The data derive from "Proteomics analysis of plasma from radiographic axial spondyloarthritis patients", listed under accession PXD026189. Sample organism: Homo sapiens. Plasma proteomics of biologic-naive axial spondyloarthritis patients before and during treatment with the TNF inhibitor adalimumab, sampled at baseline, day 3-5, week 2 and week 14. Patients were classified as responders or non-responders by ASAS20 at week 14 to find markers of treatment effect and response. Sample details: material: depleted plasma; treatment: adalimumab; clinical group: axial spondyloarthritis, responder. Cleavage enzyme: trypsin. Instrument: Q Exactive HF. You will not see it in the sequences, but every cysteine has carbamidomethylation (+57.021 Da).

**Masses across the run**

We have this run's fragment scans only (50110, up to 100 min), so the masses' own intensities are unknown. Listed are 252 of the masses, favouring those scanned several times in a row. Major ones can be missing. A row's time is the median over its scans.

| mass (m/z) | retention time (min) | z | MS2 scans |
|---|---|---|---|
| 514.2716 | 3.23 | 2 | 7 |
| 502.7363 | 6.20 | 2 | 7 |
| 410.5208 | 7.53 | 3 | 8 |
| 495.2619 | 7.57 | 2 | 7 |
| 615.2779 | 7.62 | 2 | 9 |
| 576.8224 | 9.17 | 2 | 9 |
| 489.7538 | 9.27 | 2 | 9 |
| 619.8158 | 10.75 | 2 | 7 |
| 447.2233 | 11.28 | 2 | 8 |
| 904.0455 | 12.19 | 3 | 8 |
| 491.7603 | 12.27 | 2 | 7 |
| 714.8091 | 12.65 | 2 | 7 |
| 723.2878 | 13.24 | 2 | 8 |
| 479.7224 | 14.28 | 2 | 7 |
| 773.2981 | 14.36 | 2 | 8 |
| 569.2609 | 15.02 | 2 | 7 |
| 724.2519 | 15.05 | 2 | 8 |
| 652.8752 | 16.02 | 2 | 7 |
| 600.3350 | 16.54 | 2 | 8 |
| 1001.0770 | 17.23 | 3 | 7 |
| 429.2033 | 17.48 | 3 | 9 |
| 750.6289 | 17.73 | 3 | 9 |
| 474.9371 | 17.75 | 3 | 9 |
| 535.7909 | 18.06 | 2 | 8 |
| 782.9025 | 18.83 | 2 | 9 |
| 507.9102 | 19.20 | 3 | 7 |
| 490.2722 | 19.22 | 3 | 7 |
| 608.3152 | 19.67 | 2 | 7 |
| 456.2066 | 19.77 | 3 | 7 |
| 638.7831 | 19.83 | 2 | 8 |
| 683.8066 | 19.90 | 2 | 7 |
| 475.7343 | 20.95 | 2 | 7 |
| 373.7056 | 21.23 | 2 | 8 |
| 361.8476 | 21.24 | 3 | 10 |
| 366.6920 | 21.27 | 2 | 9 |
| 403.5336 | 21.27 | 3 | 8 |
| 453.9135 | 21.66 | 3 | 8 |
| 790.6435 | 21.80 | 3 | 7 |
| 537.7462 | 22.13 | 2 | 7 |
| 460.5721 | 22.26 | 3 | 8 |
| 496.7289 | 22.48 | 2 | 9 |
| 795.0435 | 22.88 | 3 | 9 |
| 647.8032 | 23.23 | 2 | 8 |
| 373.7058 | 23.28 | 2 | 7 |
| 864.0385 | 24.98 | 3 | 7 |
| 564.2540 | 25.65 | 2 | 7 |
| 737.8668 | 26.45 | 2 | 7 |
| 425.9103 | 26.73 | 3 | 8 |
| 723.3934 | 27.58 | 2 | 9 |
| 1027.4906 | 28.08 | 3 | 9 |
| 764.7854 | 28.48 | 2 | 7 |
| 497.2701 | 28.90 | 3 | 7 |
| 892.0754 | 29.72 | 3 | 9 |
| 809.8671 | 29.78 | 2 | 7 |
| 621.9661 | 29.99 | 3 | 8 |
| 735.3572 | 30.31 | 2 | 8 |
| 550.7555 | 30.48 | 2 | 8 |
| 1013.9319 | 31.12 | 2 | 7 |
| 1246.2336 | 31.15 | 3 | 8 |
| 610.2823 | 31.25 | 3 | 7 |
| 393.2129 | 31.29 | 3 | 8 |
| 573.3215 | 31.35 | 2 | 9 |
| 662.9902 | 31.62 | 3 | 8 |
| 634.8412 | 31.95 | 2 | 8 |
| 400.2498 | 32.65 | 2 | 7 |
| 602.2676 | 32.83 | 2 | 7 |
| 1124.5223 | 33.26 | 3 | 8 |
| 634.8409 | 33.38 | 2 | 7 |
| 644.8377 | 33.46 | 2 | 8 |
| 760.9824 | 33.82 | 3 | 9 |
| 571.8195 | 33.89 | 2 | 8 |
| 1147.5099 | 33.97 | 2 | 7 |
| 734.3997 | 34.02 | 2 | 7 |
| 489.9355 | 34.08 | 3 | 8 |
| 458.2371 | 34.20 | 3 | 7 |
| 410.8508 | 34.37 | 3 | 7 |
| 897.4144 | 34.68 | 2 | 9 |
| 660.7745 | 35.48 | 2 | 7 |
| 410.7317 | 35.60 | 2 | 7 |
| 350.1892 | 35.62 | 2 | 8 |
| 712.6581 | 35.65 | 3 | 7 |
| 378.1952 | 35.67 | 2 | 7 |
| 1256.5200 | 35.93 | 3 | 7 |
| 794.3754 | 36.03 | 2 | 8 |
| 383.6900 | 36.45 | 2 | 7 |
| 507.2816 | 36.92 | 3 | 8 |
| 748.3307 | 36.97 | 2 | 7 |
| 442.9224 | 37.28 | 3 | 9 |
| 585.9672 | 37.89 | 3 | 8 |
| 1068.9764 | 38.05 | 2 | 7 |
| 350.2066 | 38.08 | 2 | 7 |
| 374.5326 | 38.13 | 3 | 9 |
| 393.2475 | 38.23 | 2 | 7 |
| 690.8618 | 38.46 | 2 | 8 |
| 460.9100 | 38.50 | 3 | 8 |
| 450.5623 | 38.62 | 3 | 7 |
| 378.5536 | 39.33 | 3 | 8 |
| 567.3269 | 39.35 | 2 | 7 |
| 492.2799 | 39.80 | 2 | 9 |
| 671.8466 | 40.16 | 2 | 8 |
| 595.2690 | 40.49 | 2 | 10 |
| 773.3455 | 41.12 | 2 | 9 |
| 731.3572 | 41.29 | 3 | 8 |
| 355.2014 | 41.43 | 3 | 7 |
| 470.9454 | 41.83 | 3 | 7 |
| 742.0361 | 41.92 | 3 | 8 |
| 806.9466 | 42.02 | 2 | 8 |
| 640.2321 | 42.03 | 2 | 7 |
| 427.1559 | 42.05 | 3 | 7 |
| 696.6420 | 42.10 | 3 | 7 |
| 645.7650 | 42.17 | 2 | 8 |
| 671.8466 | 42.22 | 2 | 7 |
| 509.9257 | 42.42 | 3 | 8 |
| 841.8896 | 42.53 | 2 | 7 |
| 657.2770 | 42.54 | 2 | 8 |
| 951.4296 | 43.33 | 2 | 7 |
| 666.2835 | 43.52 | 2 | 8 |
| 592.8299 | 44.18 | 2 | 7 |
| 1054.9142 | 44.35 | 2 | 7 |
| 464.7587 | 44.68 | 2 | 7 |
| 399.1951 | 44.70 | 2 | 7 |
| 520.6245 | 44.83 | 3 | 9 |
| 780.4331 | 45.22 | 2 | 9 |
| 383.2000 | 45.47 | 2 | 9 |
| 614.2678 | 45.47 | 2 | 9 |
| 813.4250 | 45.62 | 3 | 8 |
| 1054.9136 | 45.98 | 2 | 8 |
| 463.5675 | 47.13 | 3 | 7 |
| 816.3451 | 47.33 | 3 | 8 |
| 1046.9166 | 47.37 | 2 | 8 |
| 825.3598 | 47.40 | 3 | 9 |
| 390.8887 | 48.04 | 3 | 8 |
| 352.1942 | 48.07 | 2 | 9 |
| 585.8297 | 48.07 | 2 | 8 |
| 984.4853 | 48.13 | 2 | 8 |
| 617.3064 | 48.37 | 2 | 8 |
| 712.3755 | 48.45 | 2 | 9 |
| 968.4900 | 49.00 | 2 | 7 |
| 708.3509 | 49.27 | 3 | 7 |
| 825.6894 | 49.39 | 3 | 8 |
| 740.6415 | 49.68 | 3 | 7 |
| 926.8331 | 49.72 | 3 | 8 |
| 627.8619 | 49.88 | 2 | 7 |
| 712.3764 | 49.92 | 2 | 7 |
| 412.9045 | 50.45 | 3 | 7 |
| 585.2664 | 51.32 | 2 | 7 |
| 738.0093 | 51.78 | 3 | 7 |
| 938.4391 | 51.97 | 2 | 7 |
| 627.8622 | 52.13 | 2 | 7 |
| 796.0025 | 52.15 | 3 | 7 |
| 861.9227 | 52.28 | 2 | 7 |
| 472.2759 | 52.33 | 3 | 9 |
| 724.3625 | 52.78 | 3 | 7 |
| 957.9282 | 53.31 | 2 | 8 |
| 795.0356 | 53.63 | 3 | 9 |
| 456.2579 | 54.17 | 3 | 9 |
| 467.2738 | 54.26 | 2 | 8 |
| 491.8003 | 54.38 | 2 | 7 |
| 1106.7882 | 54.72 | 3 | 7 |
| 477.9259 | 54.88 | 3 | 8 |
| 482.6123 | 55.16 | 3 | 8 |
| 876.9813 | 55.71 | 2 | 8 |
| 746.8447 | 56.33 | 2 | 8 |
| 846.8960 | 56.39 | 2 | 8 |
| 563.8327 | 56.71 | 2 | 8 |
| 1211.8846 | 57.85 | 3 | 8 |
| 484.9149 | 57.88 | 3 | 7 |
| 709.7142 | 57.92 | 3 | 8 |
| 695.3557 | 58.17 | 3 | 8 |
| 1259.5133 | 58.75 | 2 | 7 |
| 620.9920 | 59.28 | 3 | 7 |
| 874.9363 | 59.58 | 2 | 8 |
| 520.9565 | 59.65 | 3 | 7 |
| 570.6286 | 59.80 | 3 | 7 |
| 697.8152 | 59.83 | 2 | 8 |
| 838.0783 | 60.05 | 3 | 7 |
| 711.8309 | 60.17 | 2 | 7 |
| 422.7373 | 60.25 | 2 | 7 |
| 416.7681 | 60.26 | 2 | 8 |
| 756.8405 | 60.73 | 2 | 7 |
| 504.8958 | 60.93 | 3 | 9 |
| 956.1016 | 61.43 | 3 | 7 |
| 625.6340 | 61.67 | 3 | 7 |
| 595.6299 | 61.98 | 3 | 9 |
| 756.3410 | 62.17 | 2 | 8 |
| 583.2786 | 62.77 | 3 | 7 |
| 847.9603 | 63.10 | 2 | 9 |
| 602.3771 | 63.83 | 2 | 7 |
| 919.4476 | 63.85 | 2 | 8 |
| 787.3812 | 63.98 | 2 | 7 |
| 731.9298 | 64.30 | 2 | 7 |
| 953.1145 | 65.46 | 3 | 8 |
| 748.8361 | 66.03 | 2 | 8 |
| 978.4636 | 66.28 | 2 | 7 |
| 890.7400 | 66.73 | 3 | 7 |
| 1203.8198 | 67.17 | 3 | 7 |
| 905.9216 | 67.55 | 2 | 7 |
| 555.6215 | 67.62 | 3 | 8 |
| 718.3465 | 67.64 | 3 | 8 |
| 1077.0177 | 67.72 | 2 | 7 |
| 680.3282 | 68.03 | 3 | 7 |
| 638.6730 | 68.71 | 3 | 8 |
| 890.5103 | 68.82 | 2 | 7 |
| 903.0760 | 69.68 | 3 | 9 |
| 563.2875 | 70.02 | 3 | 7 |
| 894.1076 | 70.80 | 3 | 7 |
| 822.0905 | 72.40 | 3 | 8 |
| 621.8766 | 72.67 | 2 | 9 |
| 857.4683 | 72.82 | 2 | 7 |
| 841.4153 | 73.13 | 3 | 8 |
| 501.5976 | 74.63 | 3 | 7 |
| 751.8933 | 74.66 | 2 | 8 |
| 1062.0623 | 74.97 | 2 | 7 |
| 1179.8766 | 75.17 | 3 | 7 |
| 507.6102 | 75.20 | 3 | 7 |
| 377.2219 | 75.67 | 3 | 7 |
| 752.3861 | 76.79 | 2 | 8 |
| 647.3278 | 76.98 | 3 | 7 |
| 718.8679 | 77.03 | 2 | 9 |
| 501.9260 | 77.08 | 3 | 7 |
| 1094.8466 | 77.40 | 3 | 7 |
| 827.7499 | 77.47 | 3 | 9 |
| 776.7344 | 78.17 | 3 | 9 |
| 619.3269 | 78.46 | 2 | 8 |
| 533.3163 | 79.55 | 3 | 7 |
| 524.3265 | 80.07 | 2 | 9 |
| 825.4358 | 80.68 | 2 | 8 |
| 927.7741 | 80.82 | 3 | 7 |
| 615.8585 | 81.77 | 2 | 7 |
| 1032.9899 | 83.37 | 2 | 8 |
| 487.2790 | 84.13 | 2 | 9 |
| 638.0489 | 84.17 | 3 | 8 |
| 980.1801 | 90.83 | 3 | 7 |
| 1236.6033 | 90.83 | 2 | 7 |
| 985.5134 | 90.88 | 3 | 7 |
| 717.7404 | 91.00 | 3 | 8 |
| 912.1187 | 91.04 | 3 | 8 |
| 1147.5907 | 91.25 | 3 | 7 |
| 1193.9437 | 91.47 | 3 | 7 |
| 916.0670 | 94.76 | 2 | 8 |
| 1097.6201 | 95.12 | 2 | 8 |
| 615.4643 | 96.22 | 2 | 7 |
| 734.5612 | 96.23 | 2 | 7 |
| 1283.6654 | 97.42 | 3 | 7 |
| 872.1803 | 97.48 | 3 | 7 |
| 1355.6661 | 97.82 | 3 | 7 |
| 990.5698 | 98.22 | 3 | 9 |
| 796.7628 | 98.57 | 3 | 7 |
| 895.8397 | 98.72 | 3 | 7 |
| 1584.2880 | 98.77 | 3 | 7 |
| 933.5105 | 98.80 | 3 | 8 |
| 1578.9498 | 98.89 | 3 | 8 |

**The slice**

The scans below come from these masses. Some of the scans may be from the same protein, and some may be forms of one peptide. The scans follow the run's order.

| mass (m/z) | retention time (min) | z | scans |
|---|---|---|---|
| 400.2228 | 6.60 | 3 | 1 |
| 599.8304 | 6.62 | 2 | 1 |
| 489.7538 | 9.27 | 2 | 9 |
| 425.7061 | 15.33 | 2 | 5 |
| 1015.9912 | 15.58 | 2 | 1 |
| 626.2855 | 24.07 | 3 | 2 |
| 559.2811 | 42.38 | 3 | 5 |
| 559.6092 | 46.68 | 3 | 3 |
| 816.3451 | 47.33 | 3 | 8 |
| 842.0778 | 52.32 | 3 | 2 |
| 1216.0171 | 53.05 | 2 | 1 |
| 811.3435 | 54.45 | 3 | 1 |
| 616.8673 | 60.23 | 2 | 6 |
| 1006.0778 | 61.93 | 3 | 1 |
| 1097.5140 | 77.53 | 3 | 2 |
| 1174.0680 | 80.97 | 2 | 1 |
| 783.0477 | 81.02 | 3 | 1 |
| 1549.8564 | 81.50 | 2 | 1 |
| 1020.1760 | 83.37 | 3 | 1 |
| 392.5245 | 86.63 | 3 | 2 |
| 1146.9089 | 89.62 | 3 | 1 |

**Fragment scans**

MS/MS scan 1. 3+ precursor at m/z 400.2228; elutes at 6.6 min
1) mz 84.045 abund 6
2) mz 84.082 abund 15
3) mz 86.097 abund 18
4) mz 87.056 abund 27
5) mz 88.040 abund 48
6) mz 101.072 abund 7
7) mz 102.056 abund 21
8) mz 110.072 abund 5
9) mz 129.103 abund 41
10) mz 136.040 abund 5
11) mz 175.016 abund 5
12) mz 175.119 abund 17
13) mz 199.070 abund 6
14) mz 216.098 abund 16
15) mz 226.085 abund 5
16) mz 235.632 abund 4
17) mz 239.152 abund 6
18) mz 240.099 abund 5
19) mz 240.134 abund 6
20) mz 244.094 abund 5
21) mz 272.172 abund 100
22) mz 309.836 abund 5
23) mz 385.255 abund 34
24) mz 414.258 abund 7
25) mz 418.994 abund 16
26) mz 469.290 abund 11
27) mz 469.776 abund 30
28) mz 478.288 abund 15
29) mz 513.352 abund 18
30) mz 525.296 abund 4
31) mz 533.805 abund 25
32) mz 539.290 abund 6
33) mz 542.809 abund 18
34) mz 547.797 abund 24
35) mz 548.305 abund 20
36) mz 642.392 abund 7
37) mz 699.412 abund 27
Best match: NEQKGEKIPR, probability 99%
From: Complement C1r subcomponent (C1R, P00736)
Ions assigned:
y1: 175.119
y2: 272.172
y3: 385.255
y4: 513.352
y5: 642.392
y6: 699.412
y7++: 414.258
y8++: 478.288
y9++: 542.809
b2: 244.094
y8-NH3++: 469.776
y9-H2O++: 533.805
b2-H2O: 226.085
a1: 87.056
a2: 216.098
E-H2O immonium: 84.045
K-NH3 immonium: 84.082
L/I immonium: 86.097
Q immonium: 101.072
E immonium: 102.056

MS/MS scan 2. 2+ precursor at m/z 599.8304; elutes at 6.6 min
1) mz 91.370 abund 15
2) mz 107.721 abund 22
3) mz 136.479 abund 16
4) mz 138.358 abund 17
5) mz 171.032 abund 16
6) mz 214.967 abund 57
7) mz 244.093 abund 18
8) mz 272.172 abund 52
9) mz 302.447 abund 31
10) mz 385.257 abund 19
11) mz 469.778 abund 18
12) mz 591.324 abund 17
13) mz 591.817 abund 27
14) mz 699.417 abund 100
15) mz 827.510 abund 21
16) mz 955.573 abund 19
The same neutral mass as scan 1, in a different charge state and at about the same time. Shared peaks include that scan's b2, y2, y3 and y6.
Best match: NEQKGEKIPR, probability 99%
From: Complement C1r subcomponent (C1R, P00736)
Ions assigned:
y2: 272.172
y3: 385.257
y6: 699.417
y7: 827.510
y8: 955.573
b2: 244.093
y8-NH3++: 469.778
p-NH3++: 591.324

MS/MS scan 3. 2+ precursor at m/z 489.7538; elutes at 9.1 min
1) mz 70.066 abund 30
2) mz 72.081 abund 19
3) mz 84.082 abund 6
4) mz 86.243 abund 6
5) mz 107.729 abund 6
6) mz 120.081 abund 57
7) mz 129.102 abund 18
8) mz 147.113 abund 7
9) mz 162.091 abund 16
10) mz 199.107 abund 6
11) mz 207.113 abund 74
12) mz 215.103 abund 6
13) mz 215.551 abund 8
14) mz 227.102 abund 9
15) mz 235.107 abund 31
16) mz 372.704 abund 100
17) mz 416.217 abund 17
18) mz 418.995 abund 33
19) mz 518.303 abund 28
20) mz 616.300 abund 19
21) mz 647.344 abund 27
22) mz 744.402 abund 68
Best match: FSPENTRK, probability 99%
From: Antithrombin-III (SERPINC1, P01008)
Ions assigned:
y1: 147.113
y4: 518.303
y5: 647.344
y6: 744.402
y6++: 372.704
y7++: 416.217
b2: 235.107
y1-H2O: 129.102
a2: 207.113
PE-CO internal: 199.107
PE internal: 227.102
P immonium: 70.066
K-NH3 immonium: 84.082
F immonium: 120.081

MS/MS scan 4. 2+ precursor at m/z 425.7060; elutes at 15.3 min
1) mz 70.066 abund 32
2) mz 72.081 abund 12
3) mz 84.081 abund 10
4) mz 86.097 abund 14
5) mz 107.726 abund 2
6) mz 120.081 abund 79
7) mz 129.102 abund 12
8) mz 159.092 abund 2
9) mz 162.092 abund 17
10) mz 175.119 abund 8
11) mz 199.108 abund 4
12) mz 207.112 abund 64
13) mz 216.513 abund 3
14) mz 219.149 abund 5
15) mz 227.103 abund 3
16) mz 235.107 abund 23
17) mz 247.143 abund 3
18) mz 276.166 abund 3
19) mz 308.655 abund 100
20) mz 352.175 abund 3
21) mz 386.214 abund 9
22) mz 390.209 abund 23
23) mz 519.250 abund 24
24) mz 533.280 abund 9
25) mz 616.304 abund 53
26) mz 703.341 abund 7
Relative to scan 3, this peptide measures about 128.10 Da lighter. The peaks in common include that scan's b2. Shifted by that mass, divided by the ion's charge: scan 3's y4 to 390.209 (y3 here), y5 to 519.250 (y4 here), y6 to 616.304 (y5 here), y6++ to 308.655 (y5++ here), y7++ to 352.175 (y6++ here).
Best match: FSPENTR, probability 99%
From: Antithrombin-III (SERPINC1, P01008)
Ions assigned:
y1: 175.119
y2: 276.166
y3: 390.209
y4: 519.250
y5: 616.304
y5++: 308.655
y6: 703.341
y6++: 352.175
b2: 235.107
a2: 207.112
PE-CO internal: 199.108
PE internal: 227.103
P immonium: 70.066
F immonium: 120.081

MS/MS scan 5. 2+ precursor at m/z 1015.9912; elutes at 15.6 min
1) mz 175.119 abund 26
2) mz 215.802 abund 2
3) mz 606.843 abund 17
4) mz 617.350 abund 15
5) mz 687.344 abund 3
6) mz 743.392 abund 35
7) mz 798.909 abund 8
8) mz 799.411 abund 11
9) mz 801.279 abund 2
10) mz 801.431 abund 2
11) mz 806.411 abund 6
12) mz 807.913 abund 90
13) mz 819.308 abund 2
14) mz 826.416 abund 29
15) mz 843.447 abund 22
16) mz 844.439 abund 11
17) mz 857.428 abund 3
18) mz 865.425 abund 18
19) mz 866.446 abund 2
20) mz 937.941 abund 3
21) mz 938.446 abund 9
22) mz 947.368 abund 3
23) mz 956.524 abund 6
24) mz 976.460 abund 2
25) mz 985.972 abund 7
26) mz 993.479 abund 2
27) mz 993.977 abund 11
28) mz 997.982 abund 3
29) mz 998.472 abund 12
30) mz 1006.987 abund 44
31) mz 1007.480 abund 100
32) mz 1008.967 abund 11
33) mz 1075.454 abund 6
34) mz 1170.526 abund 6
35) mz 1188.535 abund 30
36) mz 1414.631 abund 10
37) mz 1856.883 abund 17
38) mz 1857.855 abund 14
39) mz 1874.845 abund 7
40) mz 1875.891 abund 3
Best match: ATEDEGSEQKIPEATNRR, probability 99%
From: Antithrombin-III (SERPINC1, P01008)
Ions assigned:
y1: 175.119
y5: 617.350
y7: 843.447
y8: 956.524
y10++: 606.843
y13++: 743.392
y14++: 807.913
y15++: 865.425
b8: 819.308
b9: 947.368
b10: 1075.454
b11: 1188.535
b13: 1414.631
b17: 1856.883
y7-NH3: 826.416
y14-H2O++: 798.909
y14-NH3++: 799.411
b8-H2O: 801.279
b11-H2O: 1170.526
p-H2O++: 1006.987
p-NH3++: 1007.480

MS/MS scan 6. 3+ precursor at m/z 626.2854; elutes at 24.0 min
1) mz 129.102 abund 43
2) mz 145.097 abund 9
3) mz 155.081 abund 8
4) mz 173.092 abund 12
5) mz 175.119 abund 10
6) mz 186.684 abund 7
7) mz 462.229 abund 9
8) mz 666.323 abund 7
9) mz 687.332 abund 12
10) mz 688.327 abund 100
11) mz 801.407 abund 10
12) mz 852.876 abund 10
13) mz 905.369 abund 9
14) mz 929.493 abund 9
Best match: ATEDEGSEQ[Deamidated]KIPEATN[Deamidated]R, probability 80%
From: Antithrombin-III (SERPINC1, P01008), if the peptide is right
Ions assigned:
y1: 175.119
y4: 462.229
y6: 688.327
y7: 801.407
y8: 929.493
y12++: 666.323
y15++: 852.876
b2: 173.092
b2-H2O: 155.081
a2: 145.097

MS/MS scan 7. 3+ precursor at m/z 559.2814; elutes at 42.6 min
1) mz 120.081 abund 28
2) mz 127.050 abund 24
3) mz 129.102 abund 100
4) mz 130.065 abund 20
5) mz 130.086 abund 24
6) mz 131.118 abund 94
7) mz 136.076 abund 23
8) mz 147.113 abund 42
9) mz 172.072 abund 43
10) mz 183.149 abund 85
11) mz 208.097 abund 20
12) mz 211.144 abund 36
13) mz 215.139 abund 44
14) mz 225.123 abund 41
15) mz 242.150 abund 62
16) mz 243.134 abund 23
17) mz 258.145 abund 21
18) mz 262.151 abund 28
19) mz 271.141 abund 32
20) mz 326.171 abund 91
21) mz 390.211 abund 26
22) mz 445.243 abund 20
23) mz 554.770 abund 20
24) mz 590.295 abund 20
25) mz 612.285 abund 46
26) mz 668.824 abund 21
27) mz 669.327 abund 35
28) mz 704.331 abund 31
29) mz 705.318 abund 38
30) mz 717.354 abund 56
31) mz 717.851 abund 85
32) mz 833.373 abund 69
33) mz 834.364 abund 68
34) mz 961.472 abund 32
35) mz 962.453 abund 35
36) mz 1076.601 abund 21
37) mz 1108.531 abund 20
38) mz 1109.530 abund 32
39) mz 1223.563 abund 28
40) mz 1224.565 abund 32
Best match: LQPLDFKEN[Deamidated]AEQSR, probability 75%; alternatively LQ[Deamidated]PLDFKENAEQSR, probability 15%
Localization is not certain.
From: Antithrombin-III (SERPINC1, P01008)
Ions assigned under the best match:
y2: 262.151
y3: 390.211
y5: 590.295
y6: 705.318
y7: 834.364
y8: 962.453
y9: 1109.530
y10: 1224.565
y11++: 669.327
y12++: 717.851
b2: 242.150
b2-NH3: 225.123
PLD internal: 326.171
F immonium: 120.081

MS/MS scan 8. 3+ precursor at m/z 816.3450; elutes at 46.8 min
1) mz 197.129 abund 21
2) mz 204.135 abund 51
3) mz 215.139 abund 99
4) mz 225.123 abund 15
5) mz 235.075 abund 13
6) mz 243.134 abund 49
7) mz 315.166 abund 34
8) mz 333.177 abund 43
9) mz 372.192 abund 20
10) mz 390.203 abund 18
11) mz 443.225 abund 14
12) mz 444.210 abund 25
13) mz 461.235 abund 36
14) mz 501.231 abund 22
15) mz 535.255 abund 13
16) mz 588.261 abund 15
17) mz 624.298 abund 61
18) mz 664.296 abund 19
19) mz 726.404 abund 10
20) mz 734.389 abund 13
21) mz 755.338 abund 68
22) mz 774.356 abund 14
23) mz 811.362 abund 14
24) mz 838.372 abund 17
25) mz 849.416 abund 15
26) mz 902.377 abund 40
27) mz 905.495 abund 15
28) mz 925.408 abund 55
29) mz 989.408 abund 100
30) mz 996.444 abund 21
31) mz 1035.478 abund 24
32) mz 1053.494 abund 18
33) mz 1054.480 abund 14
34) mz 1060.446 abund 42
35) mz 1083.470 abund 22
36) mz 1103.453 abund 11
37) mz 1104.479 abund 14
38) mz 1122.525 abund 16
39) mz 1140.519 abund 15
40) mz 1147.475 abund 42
Best match: ELFYKADGESCSASM[Oxidation]MYQEGK, probability 95%
From: Antithrombin-III (SERPINC1, P01008)
Ions assigned:
y2: 204.135
y3: 333.177
y4: 461.235
y5: 624.298
y6: 755.338
y7: 902.377
y8: 989.408
y9: 1060.446
y10: 1147.475
b2: 243.134
b3: 390.203
b9: 1053.494
b10: 1140.519
y3-H2O: 315.166
y4-H2O: 443.225
y4-NH3: 444.210
y7-CH4SO: 838.372
y8-CH4SO: 925.408
y9-CH4SO: 996.444
b2-H2O: 225.123
b3-H2O: 372.192
b4-H2O: 535.255
b6-H2O: 734.389
b7-H2O: 849.416
b9-H2O: 1035.478
a2: 215.139
SM[Oxidation] internal: 235.075

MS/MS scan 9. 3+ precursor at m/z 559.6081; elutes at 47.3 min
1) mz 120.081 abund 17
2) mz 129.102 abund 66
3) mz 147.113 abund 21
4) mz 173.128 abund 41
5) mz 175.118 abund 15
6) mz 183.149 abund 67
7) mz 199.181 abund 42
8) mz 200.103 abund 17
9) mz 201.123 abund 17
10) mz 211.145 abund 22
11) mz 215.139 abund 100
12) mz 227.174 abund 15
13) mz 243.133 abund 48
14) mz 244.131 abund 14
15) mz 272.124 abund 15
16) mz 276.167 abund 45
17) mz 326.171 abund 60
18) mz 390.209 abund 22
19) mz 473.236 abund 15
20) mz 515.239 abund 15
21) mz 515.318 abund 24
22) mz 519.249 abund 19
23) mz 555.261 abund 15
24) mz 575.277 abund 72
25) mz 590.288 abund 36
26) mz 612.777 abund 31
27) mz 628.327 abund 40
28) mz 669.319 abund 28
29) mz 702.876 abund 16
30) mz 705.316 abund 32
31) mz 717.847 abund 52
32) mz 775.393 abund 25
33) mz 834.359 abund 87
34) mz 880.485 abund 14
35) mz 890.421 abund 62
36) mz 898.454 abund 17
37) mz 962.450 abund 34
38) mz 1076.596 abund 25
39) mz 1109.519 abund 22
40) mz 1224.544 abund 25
Best match: LQ[Deamidated]PLDFKEN[Deamidated]AEQSR, probability 98%
From: Antithrombin-III (SERPINC1, P01008)
Ions assigned:
y1: 175.118
y3: 390.209
y4: 519.249
y5: 590.288
y6: 705.316
y7: 834.359
y8: 962.450
y9: 1109.519
y9++: 555.261
y10: 1224.544
y10++: 612.777
y11++: 669.319
y12++: 717.847
b2: 243.133
a2: 215.139
PL-CO internal: 183.149
PL internal: 211.145
PLD internal: 326.171
PLDF internal: 473.236
F immonium: 120.081

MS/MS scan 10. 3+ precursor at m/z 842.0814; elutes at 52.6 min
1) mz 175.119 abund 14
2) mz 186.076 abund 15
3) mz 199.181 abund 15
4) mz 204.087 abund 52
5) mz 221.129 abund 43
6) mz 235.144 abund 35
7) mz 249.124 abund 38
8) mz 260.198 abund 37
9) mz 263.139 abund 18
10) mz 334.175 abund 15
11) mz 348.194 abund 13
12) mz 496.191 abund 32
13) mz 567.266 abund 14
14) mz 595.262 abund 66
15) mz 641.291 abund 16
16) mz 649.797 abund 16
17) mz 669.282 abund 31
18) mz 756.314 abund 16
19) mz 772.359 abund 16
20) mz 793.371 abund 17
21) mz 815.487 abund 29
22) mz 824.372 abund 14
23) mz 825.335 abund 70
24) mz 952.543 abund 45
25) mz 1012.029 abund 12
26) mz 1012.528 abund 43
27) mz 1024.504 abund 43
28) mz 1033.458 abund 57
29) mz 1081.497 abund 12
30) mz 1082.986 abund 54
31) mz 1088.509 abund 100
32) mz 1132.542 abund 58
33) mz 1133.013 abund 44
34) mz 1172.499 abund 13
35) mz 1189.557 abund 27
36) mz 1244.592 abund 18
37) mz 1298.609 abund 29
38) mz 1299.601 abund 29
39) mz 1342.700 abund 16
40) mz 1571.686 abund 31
Best match: no reliable match

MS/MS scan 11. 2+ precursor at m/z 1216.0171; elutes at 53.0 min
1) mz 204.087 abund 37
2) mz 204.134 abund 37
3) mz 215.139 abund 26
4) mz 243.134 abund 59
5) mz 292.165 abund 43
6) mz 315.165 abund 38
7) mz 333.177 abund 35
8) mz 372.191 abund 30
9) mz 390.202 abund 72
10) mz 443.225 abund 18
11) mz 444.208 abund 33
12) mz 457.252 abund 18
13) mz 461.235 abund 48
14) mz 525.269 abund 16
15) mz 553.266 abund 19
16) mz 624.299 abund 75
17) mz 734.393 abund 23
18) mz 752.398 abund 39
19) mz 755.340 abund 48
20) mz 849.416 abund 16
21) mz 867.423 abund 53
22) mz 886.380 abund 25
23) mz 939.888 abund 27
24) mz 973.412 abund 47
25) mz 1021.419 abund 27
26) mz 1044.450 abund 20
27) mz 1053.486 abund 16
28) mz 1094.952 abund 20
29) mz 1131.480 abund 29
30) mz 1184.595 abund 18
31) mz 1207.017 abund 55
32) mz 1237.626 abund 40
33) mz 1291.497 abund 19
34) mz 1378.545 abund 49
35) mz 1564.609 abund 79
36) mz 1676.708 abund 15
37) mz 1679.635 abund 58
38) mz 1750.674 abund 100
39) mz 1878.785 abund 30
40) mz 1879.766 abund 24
Against scan 8, the neutral mass is about 15.99 Da lighter. The peaks in common include that scan's b2, b3, b9, y2, y3, y4, y5 and y6. Moved by the same mass: that scan's y7 to 886.380, y8 to 973.412, y9 to 1044.450, y10 to 1131.480.
Best match: ELFYKADGESCSASMMYQEGK, probability 99%
From: Antithrombin-III (SERPINC1, P01008)
Ions assigned:
y2: 204.134
y3: 333.177
y4: 461.235
y5: 624.299
y6: 755.340
y7: 886.380
y8: 973.412
y9: 1044.450
y10: 1131.480
y12: 1378.545
y14: 1564.609
y15: 1679.635
y16: 1750.674
y17++: 939.888
y18++: 1021.419
y19++: 1094.952
b2: 243.134
b3: 390.202
b4: 553.266
b6: 752.398
b7: 867.423
b9: 1053.486
y3-H2O: 315.165
y4-H2O: 443.225
y4-NH3: 444.208
b3-H2O: 372.191
b6-H2O: 734.393
b7-H2O: 849.416
a2: 215.139
a4: 525.269
p-H2O++: 1207.017
YK internal: 292.165

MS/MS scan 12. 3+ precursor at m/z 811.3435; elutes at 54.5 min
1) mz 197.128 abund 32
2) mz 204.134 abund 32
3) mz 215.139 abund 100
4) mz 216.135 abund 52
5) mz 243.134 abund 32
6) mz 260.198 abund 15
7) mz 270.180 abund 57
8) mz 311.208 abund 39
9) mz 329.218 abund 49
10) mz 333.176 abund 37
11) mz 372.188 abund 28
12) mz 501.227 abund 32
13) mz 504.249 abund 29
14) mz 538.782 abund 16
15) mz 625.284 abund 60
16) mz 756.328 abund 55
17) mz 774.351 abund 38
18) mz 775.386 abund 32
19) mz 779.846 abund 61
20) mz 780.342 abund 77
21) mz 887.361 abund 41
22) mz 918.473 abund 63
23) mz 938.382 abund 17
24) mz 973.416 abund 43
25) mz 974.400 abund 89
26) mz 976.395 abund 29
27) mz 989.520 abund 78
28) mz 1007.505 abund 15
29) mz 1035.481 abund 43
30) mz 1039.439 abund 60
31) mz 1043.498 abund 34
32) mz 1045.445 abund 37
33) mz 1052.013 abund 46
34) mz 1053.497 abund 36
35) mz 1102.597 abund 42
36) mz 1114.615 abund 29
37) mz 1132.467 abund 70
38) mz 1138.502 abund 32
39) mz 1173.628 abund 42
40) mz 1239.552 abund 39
Relative to scan 11, the neutral mass is about 0.99 Da heavier. Recurring here: scan 11's b2, b9, y2 and y3. Shifted by that mass: scan 11's y5 to 625.284, y6 to 756.328, y7 to 887.361, y8 to 974.400, y9 to 1045.445.
Best match: ELFYKADGESCSASMMYQ[Deamidated]EGK, probability 98%
From: Antithrombin-III (SERPINC1, P01008)
Ions assigned:
y2: 204.134
y3: 333.176
y5: 625.284
y6: 756.328
y7: 887.361
y8: 974.400
y9: 1045.445
y10: 1132.467
b2: 243.134
b9: 1053.497
b3-H2O: 372.188
b9-H2O: 1035.481
a2: 215.139

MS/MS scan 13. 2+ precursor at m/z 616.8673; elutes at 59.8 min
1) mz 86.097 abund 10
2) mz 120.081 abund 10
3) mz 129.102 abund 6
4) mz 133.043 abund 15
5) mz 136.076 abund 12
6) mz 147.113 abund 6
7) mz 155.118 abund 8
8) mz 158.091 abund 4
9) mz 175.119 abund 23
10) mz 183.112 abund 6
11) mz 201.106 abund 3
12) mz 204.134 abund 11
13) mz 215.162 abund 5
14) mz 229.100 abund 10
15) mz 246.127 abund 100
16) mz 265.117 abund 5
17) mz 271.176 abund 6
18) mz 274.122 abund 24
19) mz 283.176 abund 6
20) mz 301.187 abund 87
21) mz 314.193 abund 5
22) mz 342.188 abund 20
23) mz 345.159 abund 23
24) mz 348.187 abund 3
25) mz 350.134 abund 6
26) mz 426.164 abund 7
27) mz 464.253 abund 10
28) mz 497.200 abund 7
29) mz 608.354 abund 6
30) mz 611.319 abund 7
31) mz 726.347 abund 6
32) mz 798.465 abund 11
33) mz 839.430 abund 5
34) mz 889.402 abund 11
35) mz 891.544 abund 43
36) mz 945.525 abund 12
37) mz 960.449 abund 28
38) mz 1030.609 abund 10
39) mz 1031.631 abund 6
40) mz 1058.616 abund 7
Best match: ANRPFLVFIR, probability 90%
From: Antithrombin-III (SERPINC1, P01008)
Ions assigned:
y1: 175.119
y7: 891.544
b3: 342.188
b7: 798.465
b8: 945.525
b9: 1058.616
y2-NH3: 271.176
y8-NH3: 1030.609
a2: 158.091
a3: 314.193
p-NH3++: 608.354
L/I immonium: 86.097
F immonium: 120.081
Looks chimeric with: CLAYDFYPGK, charge 2, m/z 617.28; its peaks: y1 147.113, y2 204.134, b2 274.122, y3 301.187, b3 345.159, y4 464.253, y5 611.319, y6 726.347, y8 960.449

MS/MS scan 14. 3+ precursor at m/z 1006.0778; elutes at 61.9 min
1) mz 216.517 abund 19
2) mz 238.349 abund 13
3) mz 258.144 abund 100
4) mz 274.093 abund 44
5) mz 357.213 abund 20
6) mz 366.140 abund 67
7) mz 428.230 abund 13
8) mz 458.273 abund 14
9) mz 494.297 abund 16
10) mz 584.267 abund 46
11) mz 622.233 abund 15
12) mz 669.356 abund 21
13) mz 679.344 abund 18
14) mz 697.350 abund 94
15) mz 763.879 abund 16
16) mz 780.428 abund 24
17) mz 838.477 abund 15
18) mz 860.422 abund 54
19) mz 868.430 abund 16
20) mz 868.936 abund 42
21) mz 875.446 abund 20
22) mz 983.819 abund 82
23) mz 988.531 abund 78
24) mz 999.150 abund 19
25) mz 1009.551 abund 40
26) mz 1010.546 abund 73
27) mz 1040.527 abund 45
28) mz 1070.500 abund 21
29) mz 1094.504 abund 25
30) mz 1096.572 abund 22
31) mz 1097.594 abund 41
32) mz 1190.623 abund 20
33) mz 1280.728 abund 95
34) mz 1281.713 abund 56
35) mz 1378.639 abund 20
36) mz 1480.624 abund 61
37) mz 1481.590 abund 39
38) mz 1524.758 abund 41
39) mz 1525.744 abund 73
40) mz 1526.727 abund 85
Best match: none found

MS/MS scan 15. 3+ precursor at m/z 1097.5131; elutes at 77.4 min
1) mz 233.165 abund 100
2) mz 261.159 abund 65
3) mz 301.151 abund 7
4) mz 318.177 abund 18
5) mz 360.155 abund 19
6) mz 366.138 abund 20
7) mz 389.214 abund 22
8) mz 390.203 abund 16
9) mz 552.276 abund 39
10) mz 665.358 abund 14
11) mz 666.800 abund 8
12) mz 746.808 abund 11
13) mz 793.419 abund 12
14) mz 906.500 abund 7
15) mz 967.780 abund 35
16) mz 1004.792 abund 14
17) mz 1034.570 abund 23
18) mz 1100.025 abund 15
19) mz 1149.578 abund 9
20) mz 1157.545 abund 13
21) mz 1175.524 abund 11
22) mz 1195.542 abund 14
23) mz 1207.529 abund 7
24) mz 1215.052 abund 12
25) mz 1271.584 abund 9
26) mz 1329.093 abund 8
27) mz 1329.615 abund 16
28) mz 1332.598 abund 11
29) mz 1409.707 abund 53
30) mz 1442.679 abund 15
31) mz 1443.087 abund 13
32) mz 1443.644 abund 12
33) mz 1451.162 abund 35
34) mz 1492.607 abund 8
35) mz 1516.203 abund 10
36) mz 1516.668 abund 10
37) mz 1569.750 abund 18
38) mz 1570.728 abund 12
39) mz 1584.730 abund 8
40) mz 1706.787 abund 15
Best match: FLEPFDIDDHQQVHCPYDQLQIYANGK, probability 99%
From: Complement C1r subcomponent (C1R, P00736)
Ions assigned:
y3: 318.177
y4: 389.214
y5: 552.276
y6: 665.358
y7: 793.419
y8: 906.500
y9: 1034.570
y10: 1149.578
y12: 1409.707
y13: 1569.750
y14: 1706.787
y18++: 1100.025
y19++: 1157.545
y20++: 1215.052
y21++: 1271.584
y22++: 1329.093
y24++: 1451.162
y24+++: 967.780
b2: 261.159
b3: 390.203
b13: 1584.730
y3-NH3: 301.151
b23-H2O++: 1442.679
a2: 233.165
PFD internal: 360.155

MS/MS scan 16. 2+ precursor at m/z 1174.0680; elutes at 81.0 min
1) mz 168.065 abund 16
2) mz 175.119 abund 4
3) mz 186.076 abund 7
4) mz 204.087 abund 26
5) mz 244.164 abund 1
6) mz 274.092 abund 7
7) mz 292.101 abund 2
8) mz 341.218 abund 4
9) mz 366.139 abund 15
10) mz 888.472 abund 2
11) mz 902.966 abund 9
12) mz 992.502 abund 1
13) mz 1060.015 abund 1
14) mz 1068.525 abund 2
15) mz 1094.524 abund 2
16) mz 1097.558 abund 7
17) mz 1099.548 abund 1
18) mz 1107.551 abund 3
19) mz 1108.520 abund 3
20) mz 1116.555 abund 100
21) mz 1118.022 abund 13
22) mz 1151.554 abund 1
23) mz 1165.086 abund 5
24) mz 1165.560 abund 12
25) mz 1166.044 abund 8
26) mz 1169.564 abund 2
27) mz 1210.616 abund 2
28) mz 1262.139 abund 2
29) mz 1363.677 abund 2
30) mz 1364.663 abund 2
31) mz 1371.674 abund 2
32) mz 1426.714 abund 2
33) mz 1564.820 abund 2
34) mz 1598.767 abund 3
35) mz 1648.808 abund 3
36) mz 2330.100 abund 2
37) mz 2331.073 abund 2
Best match: DPNTDRWVATGIVSWGIGCSR, probability 90%
From: Complement C1r subcomponent (C1R, P00736)
Ions assigned:
y1: 175.119
y13: 1363.677
y15: 1648.808
y16++: 902.966
y20++: 1116.555
y20-H2O++: 1107.551
p-NH3++: 1165.560

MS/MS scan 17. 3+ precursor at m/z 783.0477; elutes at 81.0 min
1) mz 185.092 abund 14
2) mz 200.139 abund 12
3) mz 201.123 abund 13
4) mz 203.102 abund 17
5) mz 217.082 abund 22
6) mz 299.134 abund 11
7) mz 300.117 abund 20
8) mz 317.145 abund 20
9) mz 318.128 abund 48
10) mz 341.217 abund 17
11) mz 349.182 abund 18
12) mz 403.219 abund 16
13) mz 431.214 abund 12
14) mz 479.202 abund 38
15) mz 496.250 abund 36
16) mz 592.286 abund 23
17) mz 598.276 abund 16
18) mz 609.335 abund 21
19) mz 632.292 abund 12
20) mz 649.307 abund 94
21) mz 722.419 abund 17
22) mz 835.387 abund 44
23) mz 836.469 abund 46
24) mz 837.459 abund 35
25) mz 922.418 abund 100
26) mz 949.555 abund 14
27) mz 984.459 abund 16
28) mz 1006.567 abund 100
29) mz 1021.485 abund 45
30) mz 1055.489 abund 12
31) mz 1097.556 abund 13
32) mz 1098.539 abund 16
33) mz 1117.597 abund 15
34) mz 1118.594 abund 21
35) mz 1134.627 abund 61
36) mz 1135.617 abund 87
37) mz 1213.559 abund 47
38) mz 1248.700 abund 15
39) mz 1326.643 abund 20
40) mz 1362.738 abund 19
Best match: DPNTDRWVATGIVSWGIGCSR, probability 90%
From: Complement C1r subcomponent (C1R, P00736)
Ions assigned:
y4: 479.202
y5: 592.286
y6: 649.307
y7: 835.387
y8: 922.418
y9: 1021.485
b8: 984.459
b9: 1055.489
b11: 1213.559
b12: 1326.643
b11-H2O++: 598.276
a2: 185.092
a3: 299.134
TD internal: 217.082

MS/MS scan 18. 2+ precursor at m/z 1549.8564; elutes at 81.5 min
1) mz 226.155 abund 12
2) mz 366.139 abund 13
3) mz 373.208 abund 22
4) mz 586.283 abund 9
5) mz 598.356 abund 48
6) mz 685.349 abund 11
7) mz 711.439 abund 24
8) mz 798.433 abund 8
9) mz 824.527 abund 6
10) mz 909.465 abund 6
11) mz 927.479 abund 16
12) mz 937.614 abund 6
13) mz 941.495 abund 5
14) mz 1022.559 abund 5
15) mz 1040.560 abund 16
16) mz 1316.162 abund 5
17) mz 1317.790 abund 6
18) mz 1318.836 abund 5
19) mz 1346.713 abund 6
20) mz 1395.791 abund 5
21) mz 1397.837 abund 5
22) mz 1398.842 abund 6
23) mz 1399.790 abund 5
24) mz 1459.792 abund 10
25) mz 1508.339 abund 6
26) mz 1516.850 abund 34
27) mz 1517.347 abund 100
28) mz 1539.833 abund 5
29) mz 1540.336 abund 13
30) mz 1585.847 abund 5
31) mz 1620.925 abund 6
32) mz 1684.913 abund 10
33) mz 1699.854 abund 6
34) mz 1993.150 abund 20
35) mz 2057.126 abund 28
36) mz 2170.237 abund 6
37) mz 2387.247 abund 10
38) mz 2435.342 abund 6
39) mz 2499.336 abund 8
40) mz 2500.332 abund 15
Best match: VAEGTQVLELPFKGDDITM[Oxidation]VLILPKPEK as its M+2 isotope, probability 90%
From: Antithrombin-III (SERPINC1, P01008)
Ions assigned:
y3: 373.208
y5: 598.356
y6: 711.439
y7: 824.527
y8: 937.614
y12: 1397.837
y15: 1684.913
y18: 2057.126
y19: 2170.237
b6: 586.283
b7: 685.349
b8: 798.433
b9: 927.479
b10: 1040.560
b16: 1699.854
b23: 2499.336
y15-CH4SO: 1620.925
b9-H2O: 909.465
b10-H2O: 1022.559
b23-CH4SO: 2435.342
p-CH4SO++: 1516.850
p-H2O++: 1539.833
p-NH3++: 1540.336
PK internal: 226.155
y12 isotope: 1398.842
p-CH4SO++ isotope: 1517.347
b23 isotope: 2500.332

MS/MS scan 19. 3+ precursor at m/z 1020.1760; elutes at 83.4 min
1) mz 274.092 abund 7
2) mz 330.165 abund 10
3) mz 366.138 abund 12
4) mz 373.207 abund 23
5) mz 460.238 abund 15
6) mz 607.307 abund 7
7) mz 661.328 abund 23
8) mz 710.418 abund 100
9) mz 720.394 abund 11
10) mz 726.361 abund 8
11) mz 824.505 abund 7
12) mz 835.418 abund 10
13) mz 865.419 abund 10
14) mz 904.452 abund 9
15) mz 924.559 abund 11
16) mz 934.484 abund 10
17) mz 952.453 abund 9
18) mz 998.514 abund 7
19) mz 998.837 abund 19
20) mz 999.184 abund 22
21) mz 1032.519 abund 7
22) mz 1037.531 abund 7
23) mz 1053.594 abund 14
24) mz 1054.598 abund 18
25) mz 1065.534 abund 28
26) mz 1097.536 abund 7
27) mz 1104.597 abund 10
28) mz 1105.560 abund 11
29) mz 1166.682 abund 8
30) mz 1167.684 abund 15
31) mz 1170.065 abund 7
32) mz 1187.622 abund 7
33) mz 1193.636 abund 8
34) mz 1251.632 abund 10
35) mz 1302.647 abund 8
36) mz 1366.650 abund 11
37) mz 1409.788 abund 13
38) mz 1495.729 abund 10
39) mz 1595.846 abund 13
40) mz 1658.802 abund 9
Best match: FRIEDGFSLKEQ[Deamidated]LQDM[Oxidation]GLVDLFSPEK, probability 90%; alternatively FRIEDGFSLKEQLQ[Deamidated]DM[Oxidation]GLVDLFSPEK, probability 5%
Localization is not certain.
From: Antithrombin-III (SERPINC1, P01008)
Ions assigned under the best match:
y3: 373.207
y4: 460.238
y5: 607.307
y6: 720.394
y7: 835.418
y8: 934.484
y10: 1104.597
y11: 1251.632
y12: 1366.650
y19++: 1097.536
b5: 661.328
b7: 865.419
b8: 952.453
b9: 1065.534
b10: 1193.636
b12++: 726.361
b15++: 904.452
b20++: 1170.065
y11-CH4SO: 1187.622
y12-CH4SO: 1302.647
p-CH4SO+++: 998.837

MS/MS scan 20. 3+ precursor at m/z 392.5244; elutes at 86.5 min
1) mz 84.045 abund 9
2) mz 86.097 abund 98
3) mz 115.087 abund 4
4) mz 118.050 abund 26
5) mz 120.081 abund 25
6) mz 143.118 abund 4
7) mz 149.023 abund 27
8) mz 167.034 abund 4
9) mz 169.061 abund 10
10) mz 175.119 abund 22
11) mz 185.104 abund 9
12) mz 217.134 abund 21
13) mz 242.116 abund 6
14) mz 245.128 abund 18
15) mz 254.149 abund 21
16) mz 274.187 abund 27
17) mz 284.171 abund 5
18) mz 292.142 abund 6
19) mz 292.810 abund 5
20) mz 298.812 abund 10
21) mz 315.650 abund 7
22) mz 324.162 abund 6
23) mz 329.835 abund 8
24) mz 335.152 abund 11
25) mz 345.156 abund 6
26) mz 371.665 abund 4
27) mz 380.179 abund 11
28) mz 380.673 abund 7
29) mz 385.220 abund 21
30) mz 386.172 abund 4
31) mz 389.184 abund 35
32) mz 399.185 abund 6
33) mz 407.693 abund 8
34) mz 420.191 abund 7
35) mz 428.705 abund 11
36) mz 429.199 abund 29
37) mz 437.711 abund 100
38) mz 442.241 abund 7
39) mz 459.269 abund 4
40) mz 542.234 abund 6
Best match: no peptide assigned

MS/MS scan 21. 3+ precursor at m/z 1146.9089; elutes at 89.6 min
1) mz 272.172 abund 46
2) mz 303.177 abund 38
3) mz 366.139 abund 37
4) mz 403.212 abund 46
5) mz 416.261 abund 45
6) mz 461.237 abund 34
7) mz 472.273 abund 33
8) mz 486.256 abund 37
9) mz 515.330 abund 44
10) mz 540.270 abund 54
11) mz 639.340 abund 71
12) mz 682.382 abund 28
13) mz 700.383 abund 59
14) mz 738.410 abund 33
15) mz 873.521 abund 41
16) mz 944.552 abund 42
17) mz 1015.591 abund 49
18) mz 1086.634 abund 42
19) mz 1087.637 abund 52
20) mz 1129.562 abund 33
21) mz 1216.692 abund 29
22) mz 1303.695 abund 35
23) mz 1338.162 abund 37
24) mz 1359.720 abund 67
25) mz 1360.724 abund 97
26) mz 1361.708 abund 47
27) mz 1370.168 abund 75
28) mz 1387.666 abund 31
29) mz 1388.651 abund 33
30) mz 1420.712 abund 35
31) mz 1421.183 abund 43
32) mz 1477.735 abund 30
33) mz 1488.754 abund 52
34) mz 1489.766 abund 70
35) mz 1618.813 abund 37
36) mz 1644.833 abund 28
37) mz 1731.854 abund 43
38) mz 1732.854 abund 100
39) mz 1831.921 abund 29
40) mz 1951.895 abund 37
Best match: VEKELTPEVLQEWLDELEEMM[Oxidation]LVVHMPR, probability 45%; alternatively VEKELTPEVLQEWLDELEEM[Oxidation]MLVVHMPR, probability 45%
Localization is not certain.
From: Antithrombin-III (SERPINC1, P01008)
Ions assigned under the best match:
y2: 272.172
y3: 403.212
y4: 540.270
y5: 639.340
y6: 738.410
y9: 1129.562
y11: 1387.666
y22++: 1370.168
y23++: 1420.712
b4: 486.256
b6: 700.383
y22-CH4SO++: 1338.162
b6-H2O: 682.382
KELT internal: 472.273

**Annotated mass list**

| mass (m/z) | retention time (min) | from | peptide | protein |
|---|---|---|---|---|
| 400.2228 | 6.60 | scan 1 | NEQKGEKIPR | C1R |
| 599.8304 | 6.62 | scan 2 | NEQKGEKIPR | C1R |
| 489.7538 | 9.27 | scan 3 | FSPENTRK | SERPINC1 |
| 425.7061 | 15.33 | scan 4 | FSPENTR | SERPINC1 |
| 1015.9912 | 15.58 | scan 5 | ATEDEGSEQKIPEATNRR | SERPINC1 |
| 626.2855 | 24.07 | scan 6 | ATEDEGSEQ[Deamidated]KIPEATN[Deamidated]R (uncertain) | SERPINC1, if the peptide is right |
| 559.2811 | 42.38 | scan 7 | LQPLDFKEN[Deamidated]AEQSR (site uncertain) | SERPINC1 |
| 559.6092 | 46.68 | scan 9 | LQ[Deamidated]PLDFKEN[Deamidated]AEQSR | SERPINC1 |
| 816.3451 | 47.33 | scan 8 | ELFYKADGESCSASM[Oxidation]MYQEGK | SERPINC1 |
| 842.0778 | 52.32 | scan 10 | unlabelled | - |
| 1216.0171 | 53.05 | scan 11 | ELFYKADGESCSASMMYQEGK | SERPINC1 |
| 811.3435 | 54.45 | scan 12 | ELFYKADGESCSASMMYQ[Deamidated]EGK | SERPINC1 |
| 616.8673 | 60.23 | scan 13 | ANRPFLVFIR | SERPINC1 |
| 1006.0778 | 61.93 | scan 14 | unlabelled | - |
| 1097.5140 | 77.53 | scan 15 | FLEPFDIDDHQQVHCPYDQLQIYANGK | C1R |
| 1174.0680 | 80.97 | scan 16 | DPNTDRWVATGIVSWGIGCSR | C1R |
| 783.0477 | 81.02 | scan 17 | DPNTDRWVATGIVSWGIGCSR | C1R |
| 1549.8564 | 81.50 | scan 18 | VAEGTQVLELPFKGDDITM[Oxidation]VLILPKPEK as its M+2 isotope | SERPINC1 |
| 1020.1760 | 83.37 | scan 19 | FRIEDGFSLKEQ[Deamidated]LQDM[Oxidation]GLVDLFSPEK (site uncertain) | SERPINC1 |
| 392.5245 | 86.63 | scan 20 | unlabelled | - |
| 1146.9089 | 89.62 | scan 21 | VEKELTPEVLQEWLDELEEMM[Oxidation]LVVHMPR (site uncertain) | SERPINC1 |

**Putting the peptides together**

- Scans 1, 2, 15, 16 and 17: 3 peptides of Complement C1r subcomponent (C1R, P00736). These scans cover residues 236-262, 437-446 and 662-682 of its 705 residues.
- Scans 3, 4, 5, 7, 8, 9, 11, 12, 13, 18, 19 and 21: 9 peptides of Antithrombin-III (SERPINC1, P01008). These scans cover residues 62-79, 202-215, 261-289, 295-322, 327-380 and 436-445 of its 464 residues. Scan 6 may belong here too.